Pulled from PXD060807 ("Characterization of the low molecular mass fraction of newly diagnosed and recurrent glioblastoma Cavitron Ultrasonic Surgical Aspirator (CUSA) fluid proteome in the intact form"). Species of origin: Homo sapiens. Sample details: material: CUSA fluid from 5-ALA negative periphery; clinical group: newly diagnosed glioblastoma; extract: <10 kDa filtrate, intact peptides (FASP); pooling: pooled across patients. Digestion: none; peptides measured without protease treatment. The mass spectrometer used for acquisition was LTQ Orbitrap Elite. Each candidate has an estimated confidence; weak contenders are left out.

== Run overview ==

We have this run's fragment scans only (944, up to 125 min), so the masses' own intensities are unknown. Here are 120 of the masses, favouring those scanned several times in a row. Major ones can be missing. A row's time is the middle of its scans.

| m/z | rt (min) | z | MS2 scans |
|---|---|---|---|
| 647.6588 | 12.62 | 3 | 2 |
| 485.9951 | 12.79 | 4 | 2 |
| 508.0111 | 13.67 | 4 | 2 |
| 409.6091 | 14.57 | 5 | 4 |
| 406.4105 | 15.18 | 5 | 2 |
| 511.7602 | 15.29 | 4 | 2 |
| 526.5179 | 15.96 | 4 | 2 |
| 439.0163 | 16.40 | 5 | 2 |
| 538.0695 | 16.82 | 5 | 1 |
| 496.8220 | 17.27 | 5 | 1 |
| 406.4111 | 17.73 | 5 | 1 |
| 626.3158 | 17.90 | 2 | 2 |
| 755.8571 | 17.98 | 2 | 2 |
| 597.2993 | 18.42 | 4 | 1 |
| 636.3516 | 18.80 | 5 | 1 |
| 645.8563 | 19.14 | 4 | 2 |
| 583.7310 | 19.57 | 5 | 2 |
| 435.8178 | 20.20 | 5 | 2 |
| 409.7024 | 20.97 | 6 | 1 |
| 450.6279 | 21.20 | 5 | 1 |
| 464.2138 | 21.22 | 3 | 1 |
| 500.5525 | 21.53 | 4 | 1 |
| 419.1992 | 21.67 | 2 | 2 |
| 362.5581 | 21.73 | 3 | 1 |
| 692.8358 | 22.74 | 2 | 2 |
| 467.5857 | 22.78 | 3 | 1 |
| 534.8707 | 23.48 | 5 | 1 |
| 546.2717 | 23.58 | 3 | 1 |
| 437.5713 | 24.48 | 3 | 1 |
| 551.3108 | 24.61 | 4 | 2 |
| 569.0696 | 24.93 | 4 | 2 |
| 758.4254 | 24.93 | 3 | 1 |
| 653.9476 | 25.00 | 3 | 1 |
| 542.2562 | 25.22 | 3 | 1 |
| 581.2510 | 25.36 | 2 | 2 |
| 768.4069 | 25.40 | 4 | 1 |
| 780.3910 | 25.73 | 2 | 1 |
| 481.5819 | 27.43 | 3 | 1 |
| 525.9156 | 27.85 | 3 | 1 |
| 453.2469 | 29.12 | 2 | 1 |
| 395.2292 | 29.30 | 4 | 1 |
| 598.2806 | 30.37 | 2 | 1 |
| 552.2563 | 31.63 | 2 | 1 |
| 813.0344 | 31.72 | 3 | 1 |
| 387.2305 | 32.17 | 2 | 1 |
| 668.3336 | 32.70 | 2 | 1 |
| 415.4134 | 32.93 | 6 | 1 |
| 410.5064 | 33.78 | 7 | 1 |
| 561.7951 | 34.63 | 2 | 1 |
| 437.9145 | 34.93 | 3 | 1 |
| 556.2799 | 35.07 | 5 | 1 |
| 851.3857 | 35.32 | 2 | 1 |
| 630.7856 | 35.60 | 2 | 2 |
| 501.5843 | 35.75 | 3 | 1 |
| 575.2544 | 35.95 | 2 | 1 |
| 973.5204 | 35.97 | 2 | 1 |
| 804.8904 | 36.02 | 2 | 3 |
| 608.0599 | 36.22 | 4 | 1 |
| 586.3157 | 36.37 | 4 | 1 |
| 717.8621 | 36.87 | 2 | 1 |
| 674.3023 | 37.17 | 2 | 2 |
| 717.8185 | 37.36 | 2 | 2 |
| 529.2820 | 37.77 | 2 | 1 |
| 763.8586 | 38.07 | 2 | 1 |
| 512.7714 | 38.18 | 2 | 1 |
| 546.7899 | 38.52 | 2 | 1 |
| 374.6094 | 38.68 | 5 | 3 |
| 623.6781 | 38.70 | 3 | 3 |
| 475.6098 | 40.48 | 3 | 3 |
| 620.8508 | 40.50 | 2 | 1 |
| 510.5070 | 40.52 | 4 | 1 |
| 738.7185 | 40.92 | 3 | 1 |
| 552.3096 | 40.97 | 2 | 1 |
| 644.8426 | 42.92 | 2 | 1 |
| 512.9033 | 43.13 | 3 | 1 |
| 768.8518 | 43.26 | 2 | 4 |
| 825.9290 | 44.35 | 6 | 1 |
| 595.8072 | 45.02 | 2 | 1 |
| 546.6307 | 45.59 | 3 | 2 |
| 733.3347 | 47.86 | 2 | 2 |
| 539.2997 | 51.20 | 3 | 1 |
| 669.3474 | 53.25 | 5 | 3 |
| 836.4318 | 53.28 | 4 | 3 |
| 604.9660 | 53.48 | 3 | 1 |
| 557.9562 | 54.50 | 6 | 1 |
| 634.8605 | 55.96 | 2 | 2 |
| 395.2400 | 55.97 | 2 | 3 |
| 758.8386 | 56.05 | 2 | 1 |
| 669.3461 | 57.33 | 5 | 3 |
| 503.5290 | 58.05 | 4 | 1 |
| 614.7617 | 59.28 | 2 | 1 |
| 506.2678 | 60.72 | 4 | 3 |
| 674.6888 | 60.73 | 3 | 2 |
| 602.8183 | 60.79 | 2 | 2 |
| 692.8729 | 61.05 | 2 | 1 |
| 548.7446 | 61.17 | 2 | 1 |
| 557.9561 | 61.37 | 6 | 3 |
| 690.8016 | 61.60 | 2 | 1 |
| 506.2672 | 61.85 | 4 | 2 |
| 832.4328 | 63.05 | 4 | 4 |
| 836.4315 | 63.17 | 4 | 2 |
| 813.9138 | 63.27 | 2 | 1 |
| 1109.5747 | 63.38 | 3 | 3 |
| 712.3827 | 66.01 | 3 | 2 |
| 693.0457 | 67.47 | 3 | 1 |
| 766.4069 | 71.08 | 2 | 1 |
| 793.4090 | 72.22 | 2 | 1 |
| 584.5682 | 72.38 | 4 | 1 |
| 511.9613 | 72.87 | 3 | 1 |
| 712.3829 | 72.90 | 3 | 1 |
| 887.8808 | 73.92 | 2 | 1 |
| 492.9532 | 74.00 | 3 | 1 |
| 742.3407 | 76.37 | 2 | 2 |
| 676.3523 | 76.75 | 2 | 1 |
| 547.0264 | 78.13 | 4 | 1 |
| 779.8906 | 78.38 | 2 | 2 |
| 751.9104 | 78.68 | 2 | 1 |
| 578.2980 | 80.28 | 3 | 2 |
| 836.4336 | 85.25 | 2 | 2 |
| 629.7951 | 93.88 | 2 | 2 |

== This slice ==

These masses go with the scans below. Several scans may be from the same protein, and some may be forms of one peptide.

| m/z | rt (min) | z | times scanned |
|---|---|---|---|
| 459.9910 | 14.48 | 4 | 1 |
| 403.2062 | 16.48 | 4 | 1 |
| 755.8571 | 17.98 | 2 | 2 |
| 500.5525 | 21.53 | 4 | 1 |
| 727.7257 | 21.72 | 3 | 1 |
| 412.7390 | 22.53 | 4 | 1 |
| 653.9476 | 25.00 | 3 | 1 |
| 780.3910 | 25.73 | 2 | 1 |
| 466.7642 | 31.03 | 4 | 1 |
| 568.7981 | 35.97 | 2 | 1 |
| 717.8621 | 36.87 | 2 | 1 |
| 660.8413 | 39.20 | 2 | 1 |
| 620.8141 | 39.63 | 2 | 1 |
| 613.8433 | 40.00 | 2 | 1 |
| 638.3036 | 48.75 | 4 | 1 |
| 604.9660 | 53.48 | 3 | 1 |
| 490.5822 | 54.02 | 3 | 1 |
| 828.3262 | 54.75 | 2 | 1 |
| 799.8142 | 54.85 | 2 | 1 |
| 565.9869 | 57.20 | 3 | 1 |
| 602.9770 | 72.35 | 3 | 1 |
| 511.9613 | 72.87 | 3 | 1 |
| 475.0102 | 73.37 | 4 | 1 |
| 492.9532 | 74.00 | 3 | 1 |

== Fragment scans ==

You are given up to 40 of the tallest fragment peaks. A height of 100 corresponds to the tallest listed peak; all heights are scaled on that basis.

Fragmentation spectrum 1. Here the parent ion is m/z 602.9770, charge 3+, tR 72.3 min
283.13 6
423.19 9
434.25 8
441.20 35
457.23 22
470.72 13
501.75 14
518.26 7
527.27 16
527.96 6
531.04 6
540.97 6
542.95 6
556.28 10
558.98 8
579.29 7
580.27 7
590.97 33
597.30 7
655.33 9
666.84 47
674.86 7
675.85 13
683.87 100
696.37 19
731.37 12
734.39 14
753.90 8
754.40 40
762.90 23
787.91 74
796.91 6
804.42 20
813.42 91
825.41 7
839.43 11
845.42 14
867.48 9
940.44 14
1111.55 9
Candidate peptides:
* VDLEPTVIDEVRTGTY [0.99]
Protein: Tubulin alpha-1A chain (TUBA1A, Q71U36) (or a close relative)
Annotation: y2 at 283.13, y4-H2O at 423.19, y4 at 441.20, b4 at 457.23, y8^2+ at 470.72, y9-H2O^2+ at 518.26, y9^2+ at 527.27, y5-H2O at 579.29, y5-NH3 at 580.27, y5 at 597.30, b6 at 655.33, y12-H2O^2+ at 666.84, b12-H2O^2+ at 674.86, y12^2+ at 675.85, b12^2+ at 683.87, y6 at 696.37, y13-H2O^2+ at 731.37, b13^2+ at 734.39, b14-H2O^2+ at 753.90, b7 at 754.40, b14^2+ at 762.90, y14-H2O^2+ at 787.91, y14^2+ at 796.91, b15-H2O^2+ at 804.42, b15^2+ at 813.42, y7 at 825.41, y15-H2O^2+ at 845.42, b8 at 867.48, y8 at 940.44, b10 at 1111.55

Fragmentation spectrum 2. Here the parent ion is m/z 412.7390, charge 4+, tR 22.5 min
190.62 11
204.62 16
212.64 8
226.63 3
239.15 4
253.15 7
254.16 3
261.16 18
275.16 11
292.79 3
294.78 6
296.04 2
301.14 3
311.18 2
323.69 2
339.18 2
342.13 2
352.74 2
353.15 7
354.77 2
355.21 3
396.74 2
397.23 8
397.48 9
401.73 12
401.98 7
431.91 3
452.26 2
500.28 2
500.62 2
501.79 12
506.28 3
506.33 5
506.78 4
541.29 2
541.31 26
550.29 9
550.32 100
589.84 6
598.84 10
Candidate peptides:
* PRTPPPSQGKGRGLSL [0.90]
Protein: Myelin basic protein (MBP, P02686)
Annotation: b4^2+ at 226.63, b2 at 254.16, b5^2+ at 275.16, b6^2+ at 323.69, b3 at 355.21, y13^3+ at 431.91, b4 at 452.26, y10^2+ at 501.79, b15^3+ at 506.28, y11-H2O^2+ at 541.31, y11^2+ at 550.32, y12-H2O^2+ at 589.84, y12^2+ at 598.84

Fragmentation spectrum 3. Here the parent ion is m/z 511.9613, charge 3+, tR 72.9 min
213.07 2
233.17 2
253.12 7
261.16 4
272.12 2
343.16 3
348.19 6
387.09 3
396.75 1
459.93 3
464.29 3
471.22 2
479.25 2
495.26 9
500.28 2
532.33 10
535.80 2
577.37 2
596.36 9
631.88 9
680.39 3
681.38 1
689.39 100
Candidate peptides:
* GVDAQGTLSKIFKLG [0.99]
Protein: Myelin basic protein (MBP, P02686)
Annotation: internal IF-CO at 233.17, internal IF at 261.16, b3 at 272.12, b4 at 343.16, y7^2+ at 396.75, y13^3+ at 459.93, y4 at 464.29, b5 at 471.22, b10^2+ at 479.25, y10^2+ at 532.33, b11^2+ at 535.80, y5 at 577.37, y11^2+ at 596.36, y12^2+ at 631.88, y13-H2O^2+ at 680.39, y13^2+ at 689.39

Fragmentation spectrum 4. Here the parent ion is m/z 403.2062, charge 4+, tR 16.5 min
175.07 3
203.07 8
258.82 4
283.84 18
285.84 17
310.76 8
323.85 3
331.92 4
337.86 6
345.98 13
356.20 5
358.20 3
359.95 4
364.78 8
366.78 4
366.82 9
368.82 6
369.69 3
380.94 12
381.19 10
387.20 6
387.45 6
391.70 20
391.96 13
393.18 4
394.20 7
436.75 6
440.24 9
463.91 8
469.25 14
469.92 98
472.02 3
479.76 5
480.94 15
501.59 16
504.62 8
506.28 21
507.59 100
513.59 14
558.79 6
Candidate peptides:
* SDYKSAHKGFKGVDA [0.90]
Protein: Myelin basic protein (MBP, P02686)
Annotation: a2 at 175.07, b2 at 203.07, b13^3+ at 469.25, y13^3+ at 469.92, y9^2+ at 479.76, b14^3+ at 507.59, y11^2+ at 558.79

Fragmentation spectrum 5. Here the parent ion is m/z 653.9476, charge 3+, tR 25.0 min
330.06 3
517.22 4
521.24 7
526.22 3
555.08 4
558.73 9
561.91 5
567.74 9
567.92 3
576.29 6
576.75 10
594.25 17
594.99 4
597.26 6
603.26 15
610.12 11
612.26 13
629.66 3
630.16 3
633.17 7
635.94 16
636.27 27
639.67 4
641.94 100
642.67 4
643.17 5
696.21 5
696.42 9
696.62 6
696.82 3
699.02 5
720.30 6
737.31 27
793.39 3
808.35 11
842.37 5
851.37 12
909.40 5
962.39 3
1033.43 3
Candidate peptides:
* EEPAAHDTEATATDYHTT [0.90]
Protein: Band 3 anion transport protein (SLC4A1, P02730)
Annotation: b10-H2O^2+ at 517.22, y4 at 521.24, b10^2+ at 526.22, b11-H2O^2+ at 567.74, y16^3+ at 567.92, b11^2+ at 576.75, b12-H2O^2+ at 603.26, b12^2+ at 612.26, y5 at 636.27, b14^2+ at 720.30, y6 at 737.31, y7 at 808.35, y16-H2O^2+ at 842.37, y16^2+ at 851.37, y8 at 909.40, b9-H2O at 962.39, b10-H2O at 1033.43

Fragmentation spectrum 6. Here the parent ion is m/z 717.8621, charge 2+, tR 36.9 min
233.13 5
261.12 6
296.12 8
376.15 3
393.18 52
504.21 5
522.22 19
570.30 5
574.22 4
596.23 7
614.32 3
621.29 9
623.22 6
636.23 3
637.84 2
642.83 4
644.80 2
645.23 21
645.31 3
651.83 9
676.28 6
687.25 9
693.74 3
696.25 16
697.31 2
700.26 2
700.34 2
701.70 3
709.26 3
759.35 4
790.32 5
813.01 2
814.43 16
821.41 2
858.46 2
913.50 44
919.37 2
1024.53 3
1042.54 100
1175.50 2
Candidate peptides:
* SPKVSDTVVEPYN [0.99]
Protein: Tubulin beta chain (TUBB, P07437) (or a close relative)
Annotation: internal PY-CO at 233.13, internal PY at 261.12, y2 at 296.12, y3-NH3 at 376.15, y3 at 393.18, y4-H2O at 504.21, y4 at 522.22, b11^2+ at 570.30, b6 at 614.32, y5 at 621.29, b12-H2O^2+ at 642.83, b12^2+ at 651.83, b8 at 814.43, y7 at 821.41, b9 at 913.50, b10-H2O at 1024.53, b10 at 1042.54

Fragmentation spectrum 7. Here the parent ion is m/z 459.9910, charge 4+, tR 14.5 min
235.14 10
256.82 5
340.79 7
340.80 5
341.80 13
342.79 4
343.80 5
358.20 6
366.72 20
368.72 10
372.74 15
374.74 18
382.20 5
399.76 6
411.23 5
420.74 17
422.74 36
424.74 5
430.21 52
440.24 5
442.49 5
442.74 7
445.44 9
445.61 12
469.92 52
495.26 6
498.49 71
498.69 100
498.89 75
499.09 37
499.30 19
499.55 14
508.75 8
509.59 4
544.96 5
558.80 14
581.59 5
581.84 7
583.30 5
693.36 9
Against scan 4, this peptide measures about 227.14 Da heavier. Shared peaks include scan 4's y11^2+ and y13^3+. Shifted by that mass, divided by the ion's charge: that scan's b2 to 430.21 (b4 here), b13^3+ to 544.96 (b15^3+ here), b14^3+ to 583.30 (b16^3+ here).
Candidate peptides:
* RASDYKSAHKGFKGVDA [0.90]
Protein: Myelin basic protein (MBP, P02686)
Annotation: b10^3+ at 382.20, y8^2+ at 411.23, b4 at 430.21, y13^3+ at 469.92, b9^2+ at 508.75, b15^3+ at 544.96, y11^2+ at 558.80, b16^3+ at 583.30, y7 at 693.36

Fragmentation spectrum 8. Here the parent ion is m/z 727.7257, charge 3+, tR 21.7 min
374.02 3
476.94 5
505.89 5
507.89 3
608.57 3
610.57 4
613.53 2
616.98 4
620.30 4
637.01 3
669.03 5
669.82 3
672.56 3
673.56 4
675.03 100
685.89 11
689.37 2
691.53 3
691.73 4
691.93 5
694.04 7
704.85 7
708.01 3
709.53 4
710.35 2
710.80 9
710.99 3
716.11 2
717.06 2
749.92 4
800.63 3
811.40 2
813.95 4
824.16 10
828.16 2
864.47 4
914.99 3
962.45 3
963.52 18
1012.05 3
Candidate peptides:
* TGPPTTQQPRPSGPGPAGRPKP [0.90]
Protein: Synapsin-1 (SYN1, P17600)
Annotation: y20^3+ at 675.03, y14^2+ at 685.89, y21^3+ at 694.04, y15^2+ at 749.92, b8 at 811.40, y16^2+ at 813.95, y17^2+ at 864.47, y18^2+ at 914.99, y19^2+ at 963.52, y20^2+ at 1012.05

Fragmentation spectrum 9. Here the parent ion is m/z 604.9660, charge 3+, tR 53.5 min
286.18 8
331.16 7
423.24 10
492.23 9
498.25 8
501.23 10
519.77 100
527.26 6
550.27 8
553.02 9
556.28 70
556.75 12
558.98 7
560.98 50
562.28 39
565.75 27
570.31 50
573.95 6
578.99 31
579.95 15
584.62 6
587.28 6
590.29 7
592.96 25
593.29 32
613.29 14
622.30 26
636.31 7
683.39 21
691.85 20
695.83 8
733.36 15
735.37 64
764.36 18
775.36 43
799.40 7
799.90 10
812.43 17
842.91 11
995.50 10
Candidate peptides:
* GASQSDKTPEELFHPLG [0.99]
Protein: Solute carrier family 2, facilitated glucose transporter member 1 (SLC2A1, P11166)
Annotation: y3 at 286.18, internal SDK at 331.16, y4 at 423.24, b10-H2O^2+ at 492.23, b10^2+ at 501.23, y9^2+ at 519.77, internal ELFH at 527.26, b11-H2O^2+ at 556.75, y15^3+ at 562.28, b11^2+ at 565.75, y5 at 570.31, b12-H2O^2+ at 613.29, b12^2+ at 622.30, y6 at 683.39, y12^2+ at 691.85, b13^2+ at 695.83, y13^2+ at 735.37, b14^2+ at 764.36, b8 at 775.36, y14^2+ at 799.40, y14^2+ 13C at 799.90, y7 at 812.43, y15^2+ at 842.91

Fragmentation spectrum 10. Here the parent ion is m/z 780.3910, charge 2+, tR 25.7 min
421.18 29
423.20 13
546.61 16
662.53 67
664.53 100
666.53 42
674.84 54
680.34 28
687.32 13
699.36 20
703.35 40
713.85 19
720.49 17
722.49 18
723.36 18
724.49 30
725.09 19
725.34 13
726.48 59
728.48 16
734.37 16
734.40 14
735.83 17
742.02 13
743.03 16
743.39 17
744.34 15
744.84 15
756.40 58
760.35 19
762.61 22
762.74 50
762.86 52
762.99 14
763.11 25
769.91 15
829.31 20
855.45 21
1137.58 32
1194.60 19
Candidate peptides:
* GPGPGGPGGAGVARGGAGGGP [0.90]
Protein: Neurogranin (NRGN, Q92686)
Annotation: b6 at 423.20, y18^2+ at 674.84, b10-H2O at 687.32, y9 at 699.36, y19^2+ at 703.35, b20-H2O^2+ at 713.85, b11-H2O at 744.34, y11 at 855.45, y15 at 1137.58, y16 at 1194.60

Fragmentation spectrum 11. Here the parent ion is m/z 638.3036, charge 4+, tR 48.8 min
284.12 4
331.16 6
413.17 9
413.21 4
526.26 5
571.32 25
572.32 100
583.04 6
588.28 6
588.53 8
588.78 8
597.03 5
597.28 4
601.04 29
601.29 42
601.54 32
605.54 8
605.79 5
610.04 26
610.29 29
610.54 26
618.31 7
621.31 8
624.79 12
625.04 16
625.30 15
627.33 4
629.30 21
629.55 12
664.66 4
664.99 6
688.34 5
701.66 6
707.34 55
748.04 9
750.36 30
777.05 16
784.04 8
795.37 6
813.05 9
Candidate peptides:
* [Acetyl]-ASTEGANNMPKQVEVRMHDSHLG [0.90]
Protein: Excitatory amino acid transporter 2 (SLC1A2, P43004)
Annotation: b3-H2O at 284.12, b4-H2O at 413.17, y4 at 413.21, y9^2+ at 526.26, y21^4+ at 588.28, y21^4+ 13C at 588.53, y21^4+ 13C2 at 588.78, y22^4+ at 610.04, y22^4+ 13C at 610.29, y22^4+ 13C2 at 610.54, b17^3+ at 629.30, y17^3+ at 664.66, y17^3+ 13C at 664.99, y18^3+ at 688.34, y19^3+ at 707.34, y21^3+ at 784.04, y22^3+ at 813.05

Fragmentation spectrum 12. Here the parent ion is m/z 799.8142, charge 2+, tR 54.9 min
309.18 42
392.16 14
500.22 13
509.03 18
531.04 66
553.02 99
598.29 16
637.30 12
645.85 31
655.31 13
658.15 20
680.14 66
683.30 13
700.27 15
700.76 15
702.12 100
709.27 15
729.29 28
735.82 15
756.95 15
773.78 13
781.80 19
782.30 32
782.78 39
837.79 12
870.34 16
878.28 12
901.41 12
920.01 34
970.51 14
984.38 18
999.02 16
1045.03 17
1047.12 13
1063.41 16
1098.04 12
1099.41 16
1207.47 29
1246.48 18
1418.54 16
Candidate peptides:
* GGNYGSGNYNDFGNY [0.90]
Protein: Heterogeneous nuclear ribonucleoproteins A2/B1 (HNRNPA2B1, P22626)
Annotation: b4 at 392.16, y4 at 500.22, y6 at 729.29, b9 at 870.34, b10 at 984.38, y9 at 1063.41, b11 at 1099.41, y11 at 1207.47, b12 at 1246.48

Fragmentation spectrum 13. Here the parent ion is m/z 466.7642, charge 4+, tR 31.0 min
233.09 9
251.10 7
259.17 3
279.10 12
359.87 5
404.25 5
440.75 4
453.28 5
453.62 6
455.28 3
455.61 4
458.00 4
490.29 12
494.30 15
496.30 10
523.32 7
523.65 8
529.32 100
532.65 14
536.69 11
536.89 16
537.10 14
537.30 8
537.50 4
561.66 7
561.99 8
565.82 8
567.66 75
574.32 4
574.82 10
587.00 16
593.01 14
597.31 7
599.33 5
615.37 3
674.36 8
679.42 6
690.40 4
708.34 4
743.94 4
Candidate peptides:
* YDVEKNNSRIKLGLKS [0.50]
* YDVEKNNSRIKLGIKS [0.50]
These differ only by I and L, which have the same mass.
Protein: Histone H1.4 (H1-4, P10412) (or a close relative)
Annotation (top candidate): a2 at 251.10, y5^2+ at 259.17, b2 at 279.10, y4 at 404.25, y12^3+ at 453.28, y12^3+ 13C at 453.62, y13^3+ at 496.30, y14^3+ at 529.32, y15^3+ at 567.66, b15^3+ at 587.00, y11^2+ at 615.37, b11^2+ at 674.36, y12^2+ at 679.42, y13^2+ at 743.94

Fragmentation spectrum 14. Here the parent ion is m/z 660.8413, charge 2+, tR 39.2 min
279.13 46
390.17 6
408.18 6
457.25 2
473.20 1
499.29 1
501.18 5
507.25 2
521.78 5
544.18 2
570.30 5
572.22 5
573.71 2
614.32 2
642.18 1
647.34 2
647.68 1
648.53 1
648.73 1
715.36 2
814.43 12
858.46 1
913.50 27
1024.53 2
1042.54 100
Relative to scan 6, the neutral mass is about 114.04 Da lighter. The peaks in common include scan 6's b6, b8, b9, b10 and b11^2+. Moved by the same mass: that scan's y3 to 279.13 (y2 here), y4 to 408.18 (y3 here), y5 to 507.25 (y4 here).
Candidate peptides:
* SPKVSDTVVEPY [0.99]
Protein: Tubulin beta chain (TUBB, P07437) (or a close relative)
Annotation: y2 at 279.13, y3-H2O at 390.17, y3 at 408.18, b9^2+ at 457.25, b5 at 499.29, y4 at 507.25, b10^2+ at 521.78, b11^2+ at 570.30, b6 at 614.32, b7 at 715.36, b8 at 814.43, b9 at 913.50, b10-H2O at 1024.53, b10 at 1042.54

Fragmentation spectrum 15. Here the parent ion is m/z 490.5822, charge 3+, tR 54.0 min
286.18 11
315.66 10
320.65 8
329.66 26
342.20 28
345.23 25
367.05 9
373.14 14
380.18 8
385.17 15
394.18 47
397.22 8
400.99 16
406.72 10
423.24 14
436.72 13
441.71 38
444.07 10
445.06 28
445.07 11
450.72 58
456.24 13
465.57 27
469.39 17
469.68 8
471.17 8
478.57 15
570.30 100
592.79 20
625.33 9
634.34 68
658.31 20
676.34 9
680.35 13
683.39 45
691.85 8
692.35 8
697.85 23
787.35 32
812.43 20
Compared with scan 9, the neutral mass is about 343.15 Da lighter. The peaks in common include scan 9's y3, y4, y5, y6, y7 and y12^2+. Moved by the same mass, divided by the ion's charge: scan 9's b10^2+ to 329.66 (b6^2+ here), b11^2+ to 394.18 (b7^2+ here), b12^2+ to 450.72 (b8^2+ here), b14^2+ to 592.79 (b10^2+ here).
Candidate peptides:
* SDKTPEELFHPLG [0.99]
Protein: Solute carrier family 2, facilitated glucose transporter member 1 (SLC2A1, P11166)
Annotation: y3 at 286.18, b6-H2O^2+ at 320.65, b6^2+ at 329.66, y6^2+ at 342.20, b7-H2O^2+ at 385.17, b7^2+ at 394.18, y7^2+ at 406.72, y4 at 423.24, b8-H2O^2+ at 441.71, b8^2+ at 450.72, y5 at 570.30, b10^2+ at 592.79, y11-H2O^2+ at 625.33, y11^2+ at 634.34, b6 at 658.31, y6 at 683.39, y12^2+ at 691.85, y12^2+ 13C at 692.35, b12^2+ at 697.85, b7 at 787.35, y7 at 812.43

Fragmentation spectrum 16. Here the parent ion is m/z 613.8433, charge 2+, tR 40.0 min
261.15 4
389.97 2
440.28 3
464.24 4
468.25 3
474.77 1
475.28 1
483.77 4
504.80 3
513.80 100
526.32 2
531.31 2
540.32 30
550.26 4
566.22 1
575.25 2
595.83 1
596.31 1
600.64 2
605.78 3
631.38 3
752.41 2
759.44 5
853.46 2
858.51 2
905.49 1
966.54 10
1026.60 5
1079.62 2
Candidate peptides:
* AEPAVQRTLLE [0.90]
Protein: CD99 antigen (CD99, P14209)
Annotation: y2 at 261.15, b5 at 468.25, b9-H2O^2+ at 474.77, y4 at 475.28, b9^2+ at 483.77, y9-H2O^2+ at 504.80, y9^2+ at 513.80, b10-H2O^2+ at 531.31, b10^2+ at 540.32, b6 at 596.31, y5 at 631.38, b7 at 752.41, y6 at 759.44, b8 at 853.46, y7 at 858.51, b9 at 966.54, y9 at 1026.60, b10 at 1079.62

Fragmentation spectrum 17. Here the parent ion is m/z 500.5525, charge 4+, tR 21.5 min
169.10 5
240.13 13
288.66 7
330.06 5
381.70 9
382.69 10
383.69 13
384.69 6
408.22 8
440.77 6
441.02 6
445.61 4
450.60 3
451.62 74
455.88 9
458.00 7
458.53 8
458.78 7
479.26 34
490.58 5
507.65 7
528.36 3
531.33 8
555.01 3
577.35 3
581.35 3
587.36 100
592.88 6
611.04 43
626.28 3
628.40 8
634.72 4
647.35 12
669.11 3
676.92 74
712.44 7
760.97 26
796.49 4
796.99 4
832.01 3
Candidate peptides:
* PAAPAAPAPAEKTPVKKKAR [0.99]
Protein: Histone H1.4 (H1-4, P10412)
Annotation: b2 at 169.10, b3 at 240.13, b5 at 408.22, y17^4+ at 440.77, y17^4+ 13C at 441.02, y12^3+ at 451.62, y18^4+ at 458.53, y18^4+ 13C at 458.78, b6 at 479.26, y14^3+ at 507.65, y9^2+ at 528.36, y15^3+ at 531.33, y16^3+ at 555.01, y17^3+ at 587.36, y10^2+ at 592.88, y18^3+ at 611.04, y11^2+ at 628.40, y19^3+ at 634.72, b8 at 647.35, y12^2+ at 676.92, y13^2+ at 712.44, y14^2+ at 760.97, y15^2+ at 796.49, y15^2+ 13C at 796.99, y16^2+ at 832.01

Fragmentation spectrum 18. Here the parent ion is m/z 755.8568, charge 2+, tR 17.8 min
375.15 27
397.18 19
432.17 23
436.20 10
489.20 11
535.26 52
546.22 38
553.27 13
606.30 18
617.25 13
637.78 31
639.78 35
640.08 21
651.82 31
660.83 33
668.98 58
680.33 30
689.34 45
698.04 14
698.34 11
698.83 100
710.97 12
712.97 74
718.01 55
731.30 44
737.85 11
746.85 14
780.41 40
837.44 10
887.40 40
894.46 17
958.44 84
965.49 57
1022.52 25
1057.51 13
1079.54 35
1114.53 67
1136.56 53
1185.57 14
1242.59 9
Candidate peptides:
* GGPGGAGVARGGAGGGPSGD [0.99]
Protein: Neurogranin (NRGN, Q92686)
Annotation: y4 at 375.15, b6 at 397.18, y5 at 432.17, b7-H2O at 436.20, y6 at 489.20, b8-H2O at 535.26, y7 at 546.22, b8 at 553.27, b9-H2O at 606.30, y8 at 617.25, b18-H2O^2+ at 651.82, b18^2+ at 660.83, b19-H2O^2+ at 680.33, b19^2+ at 689.34, y18^2+ at 698.83, y10 at 731.30, precursor-H2O^2+ at 746.85, b10 at 780.41, b11 at 837.44, y11 at 887.40, b12 at 894.46, y12 at 958.44, b13 at 965.49, b14 at 1022.52, y13 at 1057.51, b15 at 1079.54, y14 at 1114.53, b16 at 1136.56, y15 at 1185.57, y16 at 1242.59

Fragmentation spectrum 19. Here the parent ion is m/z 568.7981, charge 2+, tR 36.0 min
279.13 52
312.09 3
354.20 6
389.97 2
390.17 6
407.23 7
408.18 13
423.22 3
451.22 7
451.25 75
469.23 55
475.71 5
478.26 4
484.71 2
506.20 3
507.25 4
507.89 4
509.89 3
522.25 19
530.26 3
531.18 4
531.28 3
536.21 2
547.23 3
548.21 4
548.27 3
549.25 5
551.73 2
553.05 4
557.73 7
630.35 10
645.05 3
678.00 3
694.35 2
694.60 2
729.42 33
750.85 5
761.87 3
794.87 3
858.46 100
Compared with scan 14, the neutral mass is about 184.09 Da lighter. The peaks in common include that scan's y2, y3 and y4. Shifted by that mass, divided by the ion's charge: that scan's b7 to 531.28 (b5 here), b8 to 630.35 (b6 here), b9 to 729.42 (b7 here), b10 to 858.46 (b8 here), b11^2+ to 478.26 (b9^2+ here).
Candidate peptides:
* KVSDTVVEPY [0.99]
Protein: Tubulin beta chain (TUBB, P07437) (or a close relative)
Annotation: y2 at 279.13, y3-H2O at 390.17, y3 at 408.18, b9^2+ at 478.26, y4 at 507.25, b5 at 531.28, b6 at 630.35, b7 at 729.42, b8 at 858.46

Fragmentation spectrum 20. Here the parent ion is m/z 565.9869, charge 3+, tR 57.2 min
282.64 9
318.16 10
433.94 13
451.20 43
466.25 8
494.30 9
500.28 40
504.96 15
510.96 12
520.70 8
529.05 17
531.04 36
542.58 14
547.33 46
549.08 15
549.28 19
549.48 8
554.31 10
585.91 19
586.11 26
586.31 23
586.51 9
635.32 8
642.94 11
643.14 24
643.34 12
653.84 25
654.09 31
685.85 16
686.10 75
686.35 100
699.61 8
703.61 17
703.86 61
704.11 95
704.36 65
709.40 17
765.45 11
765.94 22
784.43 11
Candidate peptides:
* KGFKGVDAQGTLSKIF [0.90]
Protein: Myelin basic protein (MBP, P02686)
Annotation: b9^2+ at 466.25, y4 at 494.30, b14^2+ at 709.40, y7 at 765.45, b15^2+ at 765.94, y15^2+ at 784.43

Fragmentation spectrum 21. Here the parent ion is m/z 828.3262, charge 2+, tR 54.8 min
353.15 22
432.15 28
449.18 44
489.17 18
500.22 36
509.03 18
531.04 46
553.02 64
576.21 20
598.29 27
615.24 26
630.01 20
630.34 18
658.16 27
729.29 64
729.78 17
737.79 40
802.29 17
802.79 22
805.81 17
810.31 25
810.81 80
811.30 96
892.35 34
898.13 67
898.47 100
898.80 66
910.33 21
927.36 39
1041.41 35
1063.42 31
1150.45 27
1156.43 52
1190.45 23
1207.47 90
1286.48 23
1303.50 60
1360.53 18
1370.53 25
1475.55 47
Relative to scan 12, the neutral mass is about 57.02 Da heavier. Shared peaks include that scan's y4, y6, y9 and y11. Moved by the same mass: scan 12's b4 to 449.18 (b5 here), b9 to 927.36 (b10 here), b10 to 1041.41 (b11 here), b11 to 1156.43 (b12 here), b12 to 1303.50 (b13 here).
Candidate peptides:
* GGGNYGSGNYNDFGNY [0.99]
Protein: Heterogeneous nuclear ribonucleoproteins A2/B1 (HNRNPA2B1, P22626)
Annotation: y3 at 353.15, b5-NH3 at 432.15, b5 at 449.18, b6-NH3 at 489.17, y4 at 500.22, b7-NH3 at 576.21, y5 at 615.24, y6 at 729.29, y7 at 892.35, b10-NH3 at 910.33, b10 at 927.36, b11 at 1041.41, y9 at 1063.42, y10 at 1150.45, b12 at 1156.43, y11-NH3 at 1190.45, y11 at 1207.47, b13-NH3 at 1286.48, b13 at 1303.50, b14 at 1360.53, y12 at 1370.53

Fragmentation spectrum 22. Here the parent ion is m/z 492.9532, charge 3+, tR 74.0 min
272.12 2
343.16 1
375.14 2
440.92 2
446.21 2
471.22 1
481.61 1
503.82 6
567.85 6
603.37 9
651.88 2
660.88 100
Relative to scan 3, the neutral mass is about 57.02 Da lighter. Shared peaks include scan 3's b3, b4 and b5. Moved by the same mass, divided by the ion's charge: scan 3's y10^2+ to 503.82 (y9^2+ here), y11^2+ to 567.85 (y10^2+ here), y12^2+ to 603.37 (y11^2+ here), y13^2+ to 660.88 (y12^2+ here), y13^3+ to 440.92 (y12^3+ here).
Candidate peptides:
* GVDAQGTLSKIFKL [0.90]
Protein: Myelin basic protein (MBP, P02686)
Annotation: b3 at 272.12, b4 at 343.16, y12^3+ at 440.92, b5 at 471.22, y9^2+ at 503.82, y10^2+ at 567.85, y11^2+ at 603.37, y12-H2O^2+ at 651.88, y12^2+ at 660.88

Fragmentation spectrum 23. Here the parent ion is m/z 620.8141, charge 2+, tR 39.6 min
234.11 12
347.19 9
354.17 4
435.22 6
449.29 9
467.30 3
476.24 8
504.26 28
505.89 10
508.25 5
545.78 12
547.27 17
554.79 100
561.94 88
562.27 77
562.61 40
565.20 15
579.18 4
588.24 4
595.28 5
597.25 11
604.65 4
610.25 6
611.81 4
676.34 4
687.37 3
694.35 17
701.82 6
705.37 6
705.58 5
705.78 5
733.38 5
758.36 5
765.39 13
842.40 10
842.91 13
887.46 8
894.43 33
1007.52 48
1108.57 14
Candidate peptides:
* HEQLSVAEITN [0.99]
Protein: Tubulin alpha-1A chain (TUBA1A, Q71U36) (or a close relative)
Annotation: y2 at 234.11, y3 at 347.19, y4 at 476.24, b9^2+ at 504.26, b4 at 508.25, b10-H2O^2+ at 545.78, y5 at 547.27, b10^2+ at 554.79, b5 at 595.28, precursor-H2O^2+ at 611.81, b6-H2O at 676.34, b6 at 694.35, y7 at 733.38, b7 at 765.39, b8 at 894.43, b9 at 1007.52, b10 at 1108.57

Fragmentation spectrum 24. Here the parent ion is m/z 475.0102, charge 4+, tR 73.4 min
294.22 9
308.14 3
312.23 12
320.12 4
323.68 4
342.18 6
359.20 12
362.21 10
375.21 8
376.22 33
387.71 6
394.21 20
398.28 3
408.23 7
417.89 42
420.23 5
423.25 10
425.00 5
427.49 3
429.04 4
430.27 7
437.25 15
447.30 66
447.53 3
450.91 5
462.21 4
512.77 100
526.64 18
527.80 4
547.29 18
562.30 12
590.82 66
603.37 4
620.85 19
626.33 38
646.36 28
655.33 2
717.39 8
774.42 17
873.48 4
Candidate peptides:
* DKGVFVAGYESLKKNEI [0.90]
Annotation: b6^2+ at 323.68, b7^2+ at 359.20, y9^3+ at 375.21, b8^2+ at 387.71, y10^3+ at 394.21, y11^3+ at 417.89, y12^3+ at 450.91, b5 at 547.29, y9^2+ at 562.30, y10^2+ at 590.82, y11^2+ at 626.33, b6 at 646.36, b7 at 717.39, b8 at 774.42

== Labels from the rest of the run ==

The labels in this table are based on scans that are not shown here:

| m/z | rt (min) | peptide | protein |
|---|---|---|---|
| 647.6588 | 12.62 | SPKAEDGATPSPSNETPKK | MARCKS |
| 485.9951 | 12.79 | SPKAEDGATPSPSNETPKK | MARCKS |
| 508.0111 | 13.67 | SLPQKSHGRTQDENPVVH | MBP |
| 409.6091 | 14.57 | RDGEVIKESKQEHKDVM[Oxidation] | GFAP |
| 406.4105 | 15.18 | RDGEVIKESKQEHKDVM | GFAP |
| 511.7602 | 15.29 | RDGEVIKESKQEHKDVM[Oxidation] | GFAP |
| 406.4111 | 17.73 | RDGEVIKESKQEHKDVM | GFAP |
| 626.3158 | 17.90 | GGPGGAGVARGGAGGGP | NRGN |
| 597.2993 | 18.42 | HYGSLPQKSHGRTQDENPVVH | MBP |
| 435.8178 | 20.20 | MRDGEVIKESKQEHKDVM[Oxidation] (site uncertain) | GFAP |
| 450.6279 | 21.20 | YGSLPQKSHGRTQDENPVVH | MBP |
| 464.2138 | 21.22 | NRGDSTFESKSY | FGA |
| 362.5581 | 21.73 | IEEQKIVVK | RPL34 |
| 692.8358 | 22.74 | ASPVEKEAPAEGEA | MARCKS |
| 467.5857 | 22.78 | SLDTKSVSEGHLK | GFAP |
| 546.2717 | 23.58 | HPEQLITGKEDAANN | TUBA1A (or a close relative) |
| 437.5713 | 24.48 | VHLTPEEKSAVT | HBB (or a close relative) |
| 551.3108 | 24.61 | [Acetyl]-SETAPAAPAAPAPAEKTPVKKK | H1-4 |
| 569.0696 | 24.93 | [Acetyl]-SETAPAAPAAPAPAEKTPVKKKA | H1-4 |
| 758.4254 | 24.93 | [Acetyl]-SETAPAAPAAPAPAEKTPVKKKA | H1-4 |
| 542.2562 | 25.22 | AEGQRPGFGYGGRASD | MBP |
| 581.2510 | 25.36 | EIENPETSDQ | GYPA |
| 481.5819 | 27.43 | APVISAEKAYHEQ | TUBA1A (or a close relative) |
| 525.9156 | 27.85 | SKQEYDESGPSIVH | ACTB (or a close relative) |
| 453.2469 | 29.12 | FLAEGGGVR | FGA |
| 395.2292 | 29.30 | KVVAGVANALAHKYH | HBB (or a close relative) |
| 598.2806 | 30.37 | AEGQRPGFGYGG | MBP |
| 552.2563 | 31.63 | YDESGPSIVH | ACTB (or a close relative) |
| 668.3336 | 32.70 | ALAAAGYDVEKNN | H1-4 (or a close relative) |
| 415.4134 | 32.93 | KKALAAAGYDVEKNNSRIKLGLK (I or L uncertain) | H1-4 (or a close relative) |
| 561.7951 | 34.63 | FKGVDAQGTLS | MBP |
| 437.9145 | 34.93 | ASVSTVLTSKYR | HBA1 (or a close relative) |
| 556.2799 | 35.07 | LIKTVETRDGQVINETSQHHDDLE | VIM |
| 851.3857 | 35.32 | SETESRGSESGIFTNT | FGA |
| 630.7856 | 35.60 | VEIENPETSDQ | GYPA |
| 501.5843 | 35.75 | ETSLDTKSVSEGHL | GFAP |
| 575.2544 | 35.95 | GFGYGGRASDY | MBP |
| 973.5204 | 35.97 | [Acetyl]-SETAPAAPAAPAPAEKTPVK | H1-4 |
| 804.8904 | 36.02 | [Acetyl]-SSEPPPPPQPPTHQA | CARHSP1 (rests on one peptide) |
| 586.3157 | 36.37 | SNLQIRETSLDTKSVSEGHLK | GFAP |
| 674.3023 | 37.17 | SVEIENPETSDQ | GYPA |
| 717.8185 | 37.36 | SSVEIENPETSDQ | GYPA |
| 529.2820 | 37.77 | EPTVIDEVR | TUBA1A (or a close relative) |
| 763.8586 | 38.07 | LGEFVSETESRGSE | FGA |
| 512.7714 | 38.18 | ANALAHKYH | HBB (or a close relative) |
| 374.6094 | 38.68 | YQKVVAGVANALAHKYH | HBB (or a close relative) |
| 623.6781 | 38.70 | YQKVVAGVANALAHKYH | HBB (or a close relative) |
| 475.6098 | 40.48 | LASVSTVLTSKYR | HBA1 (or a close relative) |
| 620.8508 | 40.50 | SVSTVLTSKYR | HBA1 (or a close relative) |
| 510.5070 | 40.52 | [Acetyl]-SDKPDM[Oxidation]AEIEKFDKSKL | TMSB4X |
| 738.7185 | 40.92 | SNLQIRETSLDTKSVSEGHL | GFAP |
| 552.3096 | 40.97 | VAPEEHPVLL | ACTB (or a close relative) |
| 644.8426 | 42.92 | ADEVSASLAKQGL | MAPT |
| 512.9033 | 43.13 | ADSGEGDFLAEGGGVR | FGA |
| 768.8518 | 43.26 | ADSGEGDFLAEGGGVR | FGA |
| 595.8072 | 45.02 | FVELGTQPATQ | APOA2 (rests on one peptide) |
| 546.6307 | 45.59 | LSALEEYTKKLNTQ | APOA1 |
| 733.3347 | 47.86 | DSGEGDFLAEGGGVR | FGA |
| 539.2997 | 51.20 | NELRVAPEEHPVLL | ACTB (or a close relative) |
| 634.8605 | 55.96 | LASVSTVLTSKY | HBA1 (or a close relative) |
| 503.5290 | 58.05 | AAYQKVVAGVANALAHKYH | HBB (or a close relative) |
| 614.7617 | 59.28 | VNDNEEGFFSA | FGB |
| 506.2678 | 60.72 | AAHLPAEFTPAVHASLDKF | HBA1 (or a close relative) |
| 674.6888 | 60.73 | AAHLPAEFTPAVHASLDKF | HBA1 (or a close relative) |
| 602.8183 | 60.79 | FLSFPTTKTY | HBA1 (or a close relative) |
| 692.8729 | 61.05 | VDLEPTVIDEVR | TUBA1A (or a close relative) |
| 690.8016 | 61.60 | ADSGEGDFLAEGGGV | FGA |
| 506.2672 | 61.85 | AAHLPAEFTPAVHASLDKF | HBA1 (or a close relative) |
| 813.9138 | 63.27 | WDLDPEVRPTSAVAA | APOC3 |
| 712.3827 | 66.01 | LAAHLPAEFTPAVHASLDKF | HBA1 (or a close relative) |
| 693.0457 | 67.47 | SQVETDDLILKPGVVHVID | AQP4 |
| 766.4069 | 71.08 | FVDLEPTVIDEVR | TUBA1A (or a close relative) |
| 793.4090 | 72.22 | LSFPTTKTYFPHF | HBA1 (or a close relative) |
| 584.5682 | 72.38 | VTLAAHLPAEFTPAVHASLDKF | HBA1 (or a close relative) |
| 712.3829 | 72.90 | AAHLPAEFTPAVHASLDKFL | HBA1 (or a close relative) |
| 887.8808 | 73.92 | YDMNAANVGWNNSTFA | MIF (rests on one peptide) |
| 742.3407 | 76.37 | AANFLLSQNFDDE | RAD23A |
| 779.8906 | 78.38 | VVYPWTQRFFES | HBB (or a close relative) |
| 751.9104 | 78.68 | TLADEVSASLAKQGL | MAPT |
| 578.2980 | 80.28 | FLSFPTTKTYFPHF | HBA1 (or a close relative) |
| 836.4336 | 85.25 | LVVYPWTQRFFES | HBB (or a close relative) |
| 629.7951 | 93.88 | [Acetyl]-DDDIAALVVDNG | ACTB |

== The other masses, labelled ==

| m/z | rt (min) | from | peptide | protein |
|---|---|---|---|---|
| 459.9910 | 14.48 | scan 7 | RASDYKSAHKGFKGVDA | MBP |
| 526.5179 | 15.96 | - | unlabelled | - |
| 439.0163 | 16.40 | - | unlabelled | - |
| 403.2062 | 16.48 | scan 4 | SDYKSAHKGFKGVDA | MBP |
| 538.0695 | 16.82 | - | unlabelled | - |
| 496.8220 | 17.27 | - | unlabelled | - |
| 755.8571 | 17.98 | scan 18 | GGPGGAGVARGGAGGGPSGD | NRGN |
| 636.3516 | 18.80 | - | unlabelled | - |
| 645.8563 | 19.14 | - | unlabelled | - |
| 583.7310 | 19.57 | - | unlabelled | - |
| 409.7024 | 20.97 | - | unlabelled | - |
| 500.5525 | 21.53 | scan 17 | PAAPAAPAPAEKTPVKKKAR | H1-4 |
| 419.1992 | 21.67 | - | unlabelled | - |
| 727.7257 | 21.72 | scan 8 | TGPPTTQQPRPSGPGPAGRPKP | SYN1 |
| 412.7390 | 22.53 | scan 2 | PRTPPPSQGKGRGLSL | MBP |
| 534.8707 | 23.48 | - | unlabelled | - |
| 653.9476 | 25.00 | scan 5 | EEPAAHDTEATATDYHTT | SLC4A1 |
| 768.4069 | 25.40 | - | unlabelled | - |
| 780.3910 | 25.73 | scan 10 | GPGPGGPGGAGVARGGAGGGP | NRGN |
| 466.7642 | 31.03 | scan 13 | YDVEKNNSRIKLGLKS (I or L uncertain) | H1-4 (or a close relative) |
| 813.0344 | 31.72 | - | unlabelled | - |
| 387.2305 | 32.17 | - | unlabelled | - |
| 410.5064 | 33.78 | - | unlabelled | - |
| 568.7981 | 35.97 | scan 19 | KVSDTVVEPY | TUBB (or a close relative) |
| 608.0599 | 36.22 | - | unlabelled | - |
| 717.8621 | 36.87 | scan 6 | SPKVSDTVVEPYN | TUBB (or a close relative) |
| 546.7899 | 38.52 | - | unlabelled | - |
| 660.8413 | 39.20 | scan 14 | SPKVSDTVVEPY | TUBB (or a close relative) |
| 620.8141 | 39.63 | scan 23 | HEQLSVAEITN | TUBA1A (or a close relative) |
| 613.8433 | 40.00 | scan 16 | AEPAVQRTLLE | CD99 |
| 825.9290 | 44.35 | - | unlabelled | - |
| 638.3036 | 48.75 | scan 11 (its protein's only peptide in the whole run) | [Acetyl]-ASTEGANNMPKQVEVRMHDSHLG | SLC1A2 (rests on one peptide) |
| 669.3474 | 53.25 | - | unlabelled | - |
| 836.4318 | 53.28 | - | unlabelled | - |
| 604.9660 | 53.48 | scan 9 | GASQSDKTPEELFHPLG | SLC2A1 |
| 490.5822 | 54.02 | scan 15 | SDKTPEELFHPLG | SLC2A1 |
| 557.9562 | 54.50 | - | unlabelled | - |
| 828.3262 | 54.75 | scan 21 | GGGNYGSGNYNDFGNY | HNRNPA2B1 |
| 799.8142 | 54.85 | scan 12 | GGNYGSGNYNDFGNY | HNRNPA2B1 |
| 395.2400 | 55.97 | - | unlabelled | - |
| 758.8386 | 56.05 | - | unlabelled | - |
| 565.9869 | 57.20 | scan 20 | KGFKGVDAQGTLSKIF | MBP |
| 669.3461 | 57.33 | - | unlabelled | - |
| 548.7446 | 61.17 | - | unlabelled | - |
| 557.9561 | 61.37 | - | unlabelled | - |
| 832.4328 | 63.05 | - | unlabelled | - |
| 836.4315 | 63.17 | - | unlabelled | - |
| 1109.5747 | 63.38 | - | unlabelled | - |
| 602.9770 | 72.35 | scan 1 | VDLEPTVIDEVRTGTY | TUBA1A (or a close relative) |
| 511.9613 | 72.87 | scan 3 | GVDAQGTLSKIFKLG | MBP |
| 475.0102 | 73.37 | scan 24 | DKGVFVAGYESLKKNEI | - |
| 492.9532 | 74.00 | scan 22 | GVDAQGTLSKIFKL | MBP |
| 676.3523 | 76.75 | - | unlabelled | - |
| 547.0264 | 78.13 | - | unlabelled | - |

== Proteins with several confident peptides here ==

- Scans 1 and 23: 2 peptides of Tubulin alpha-1A chain (TUBA1A, Q71U36). These scans cover residues 68-83 and 283-293 of its 451 residues. Each could also come from a close relative.
- Scans 2, 3, 4, 7, 20 and 22: 6 peptides of Myelin basic protein (MBP, P02686). These scans cover residues 230-245 and 264-291 of its 304 residues.
- Scans 6, 14 and 19: 3 peptides of Tubulin beta chain (TUBB, P07437). These scans cover residues 172-184 of its 444 residues. Each could also come from a close relative.
- Scans 9 and 15: 2 peptides of Solute carrier family 2, facilitated glucose transporter member 1 (SLC2A1, P11166). These scans cover residues 471-487 of its 492 residues.
- Scans 10 and 18: 2 peptides of Neurogranin (NRGN, Q92686). These scans cover residues 55-78 of its 78 residues.
- Scans 12 and 21: 2 peptides of Heterogeneous nuclear ribonucleoproteins A2/B1 (HNRNPA2B1, P22626). These scans cover residues 291-306 of its 353 residues.
- Scans 13 and 17: 2 peptides of Histone H1.4 (H1-4, P10412). These scans cover residues 6-25 and 71-86 of its 219 residues. 1 of the peptides could also come from a close relative.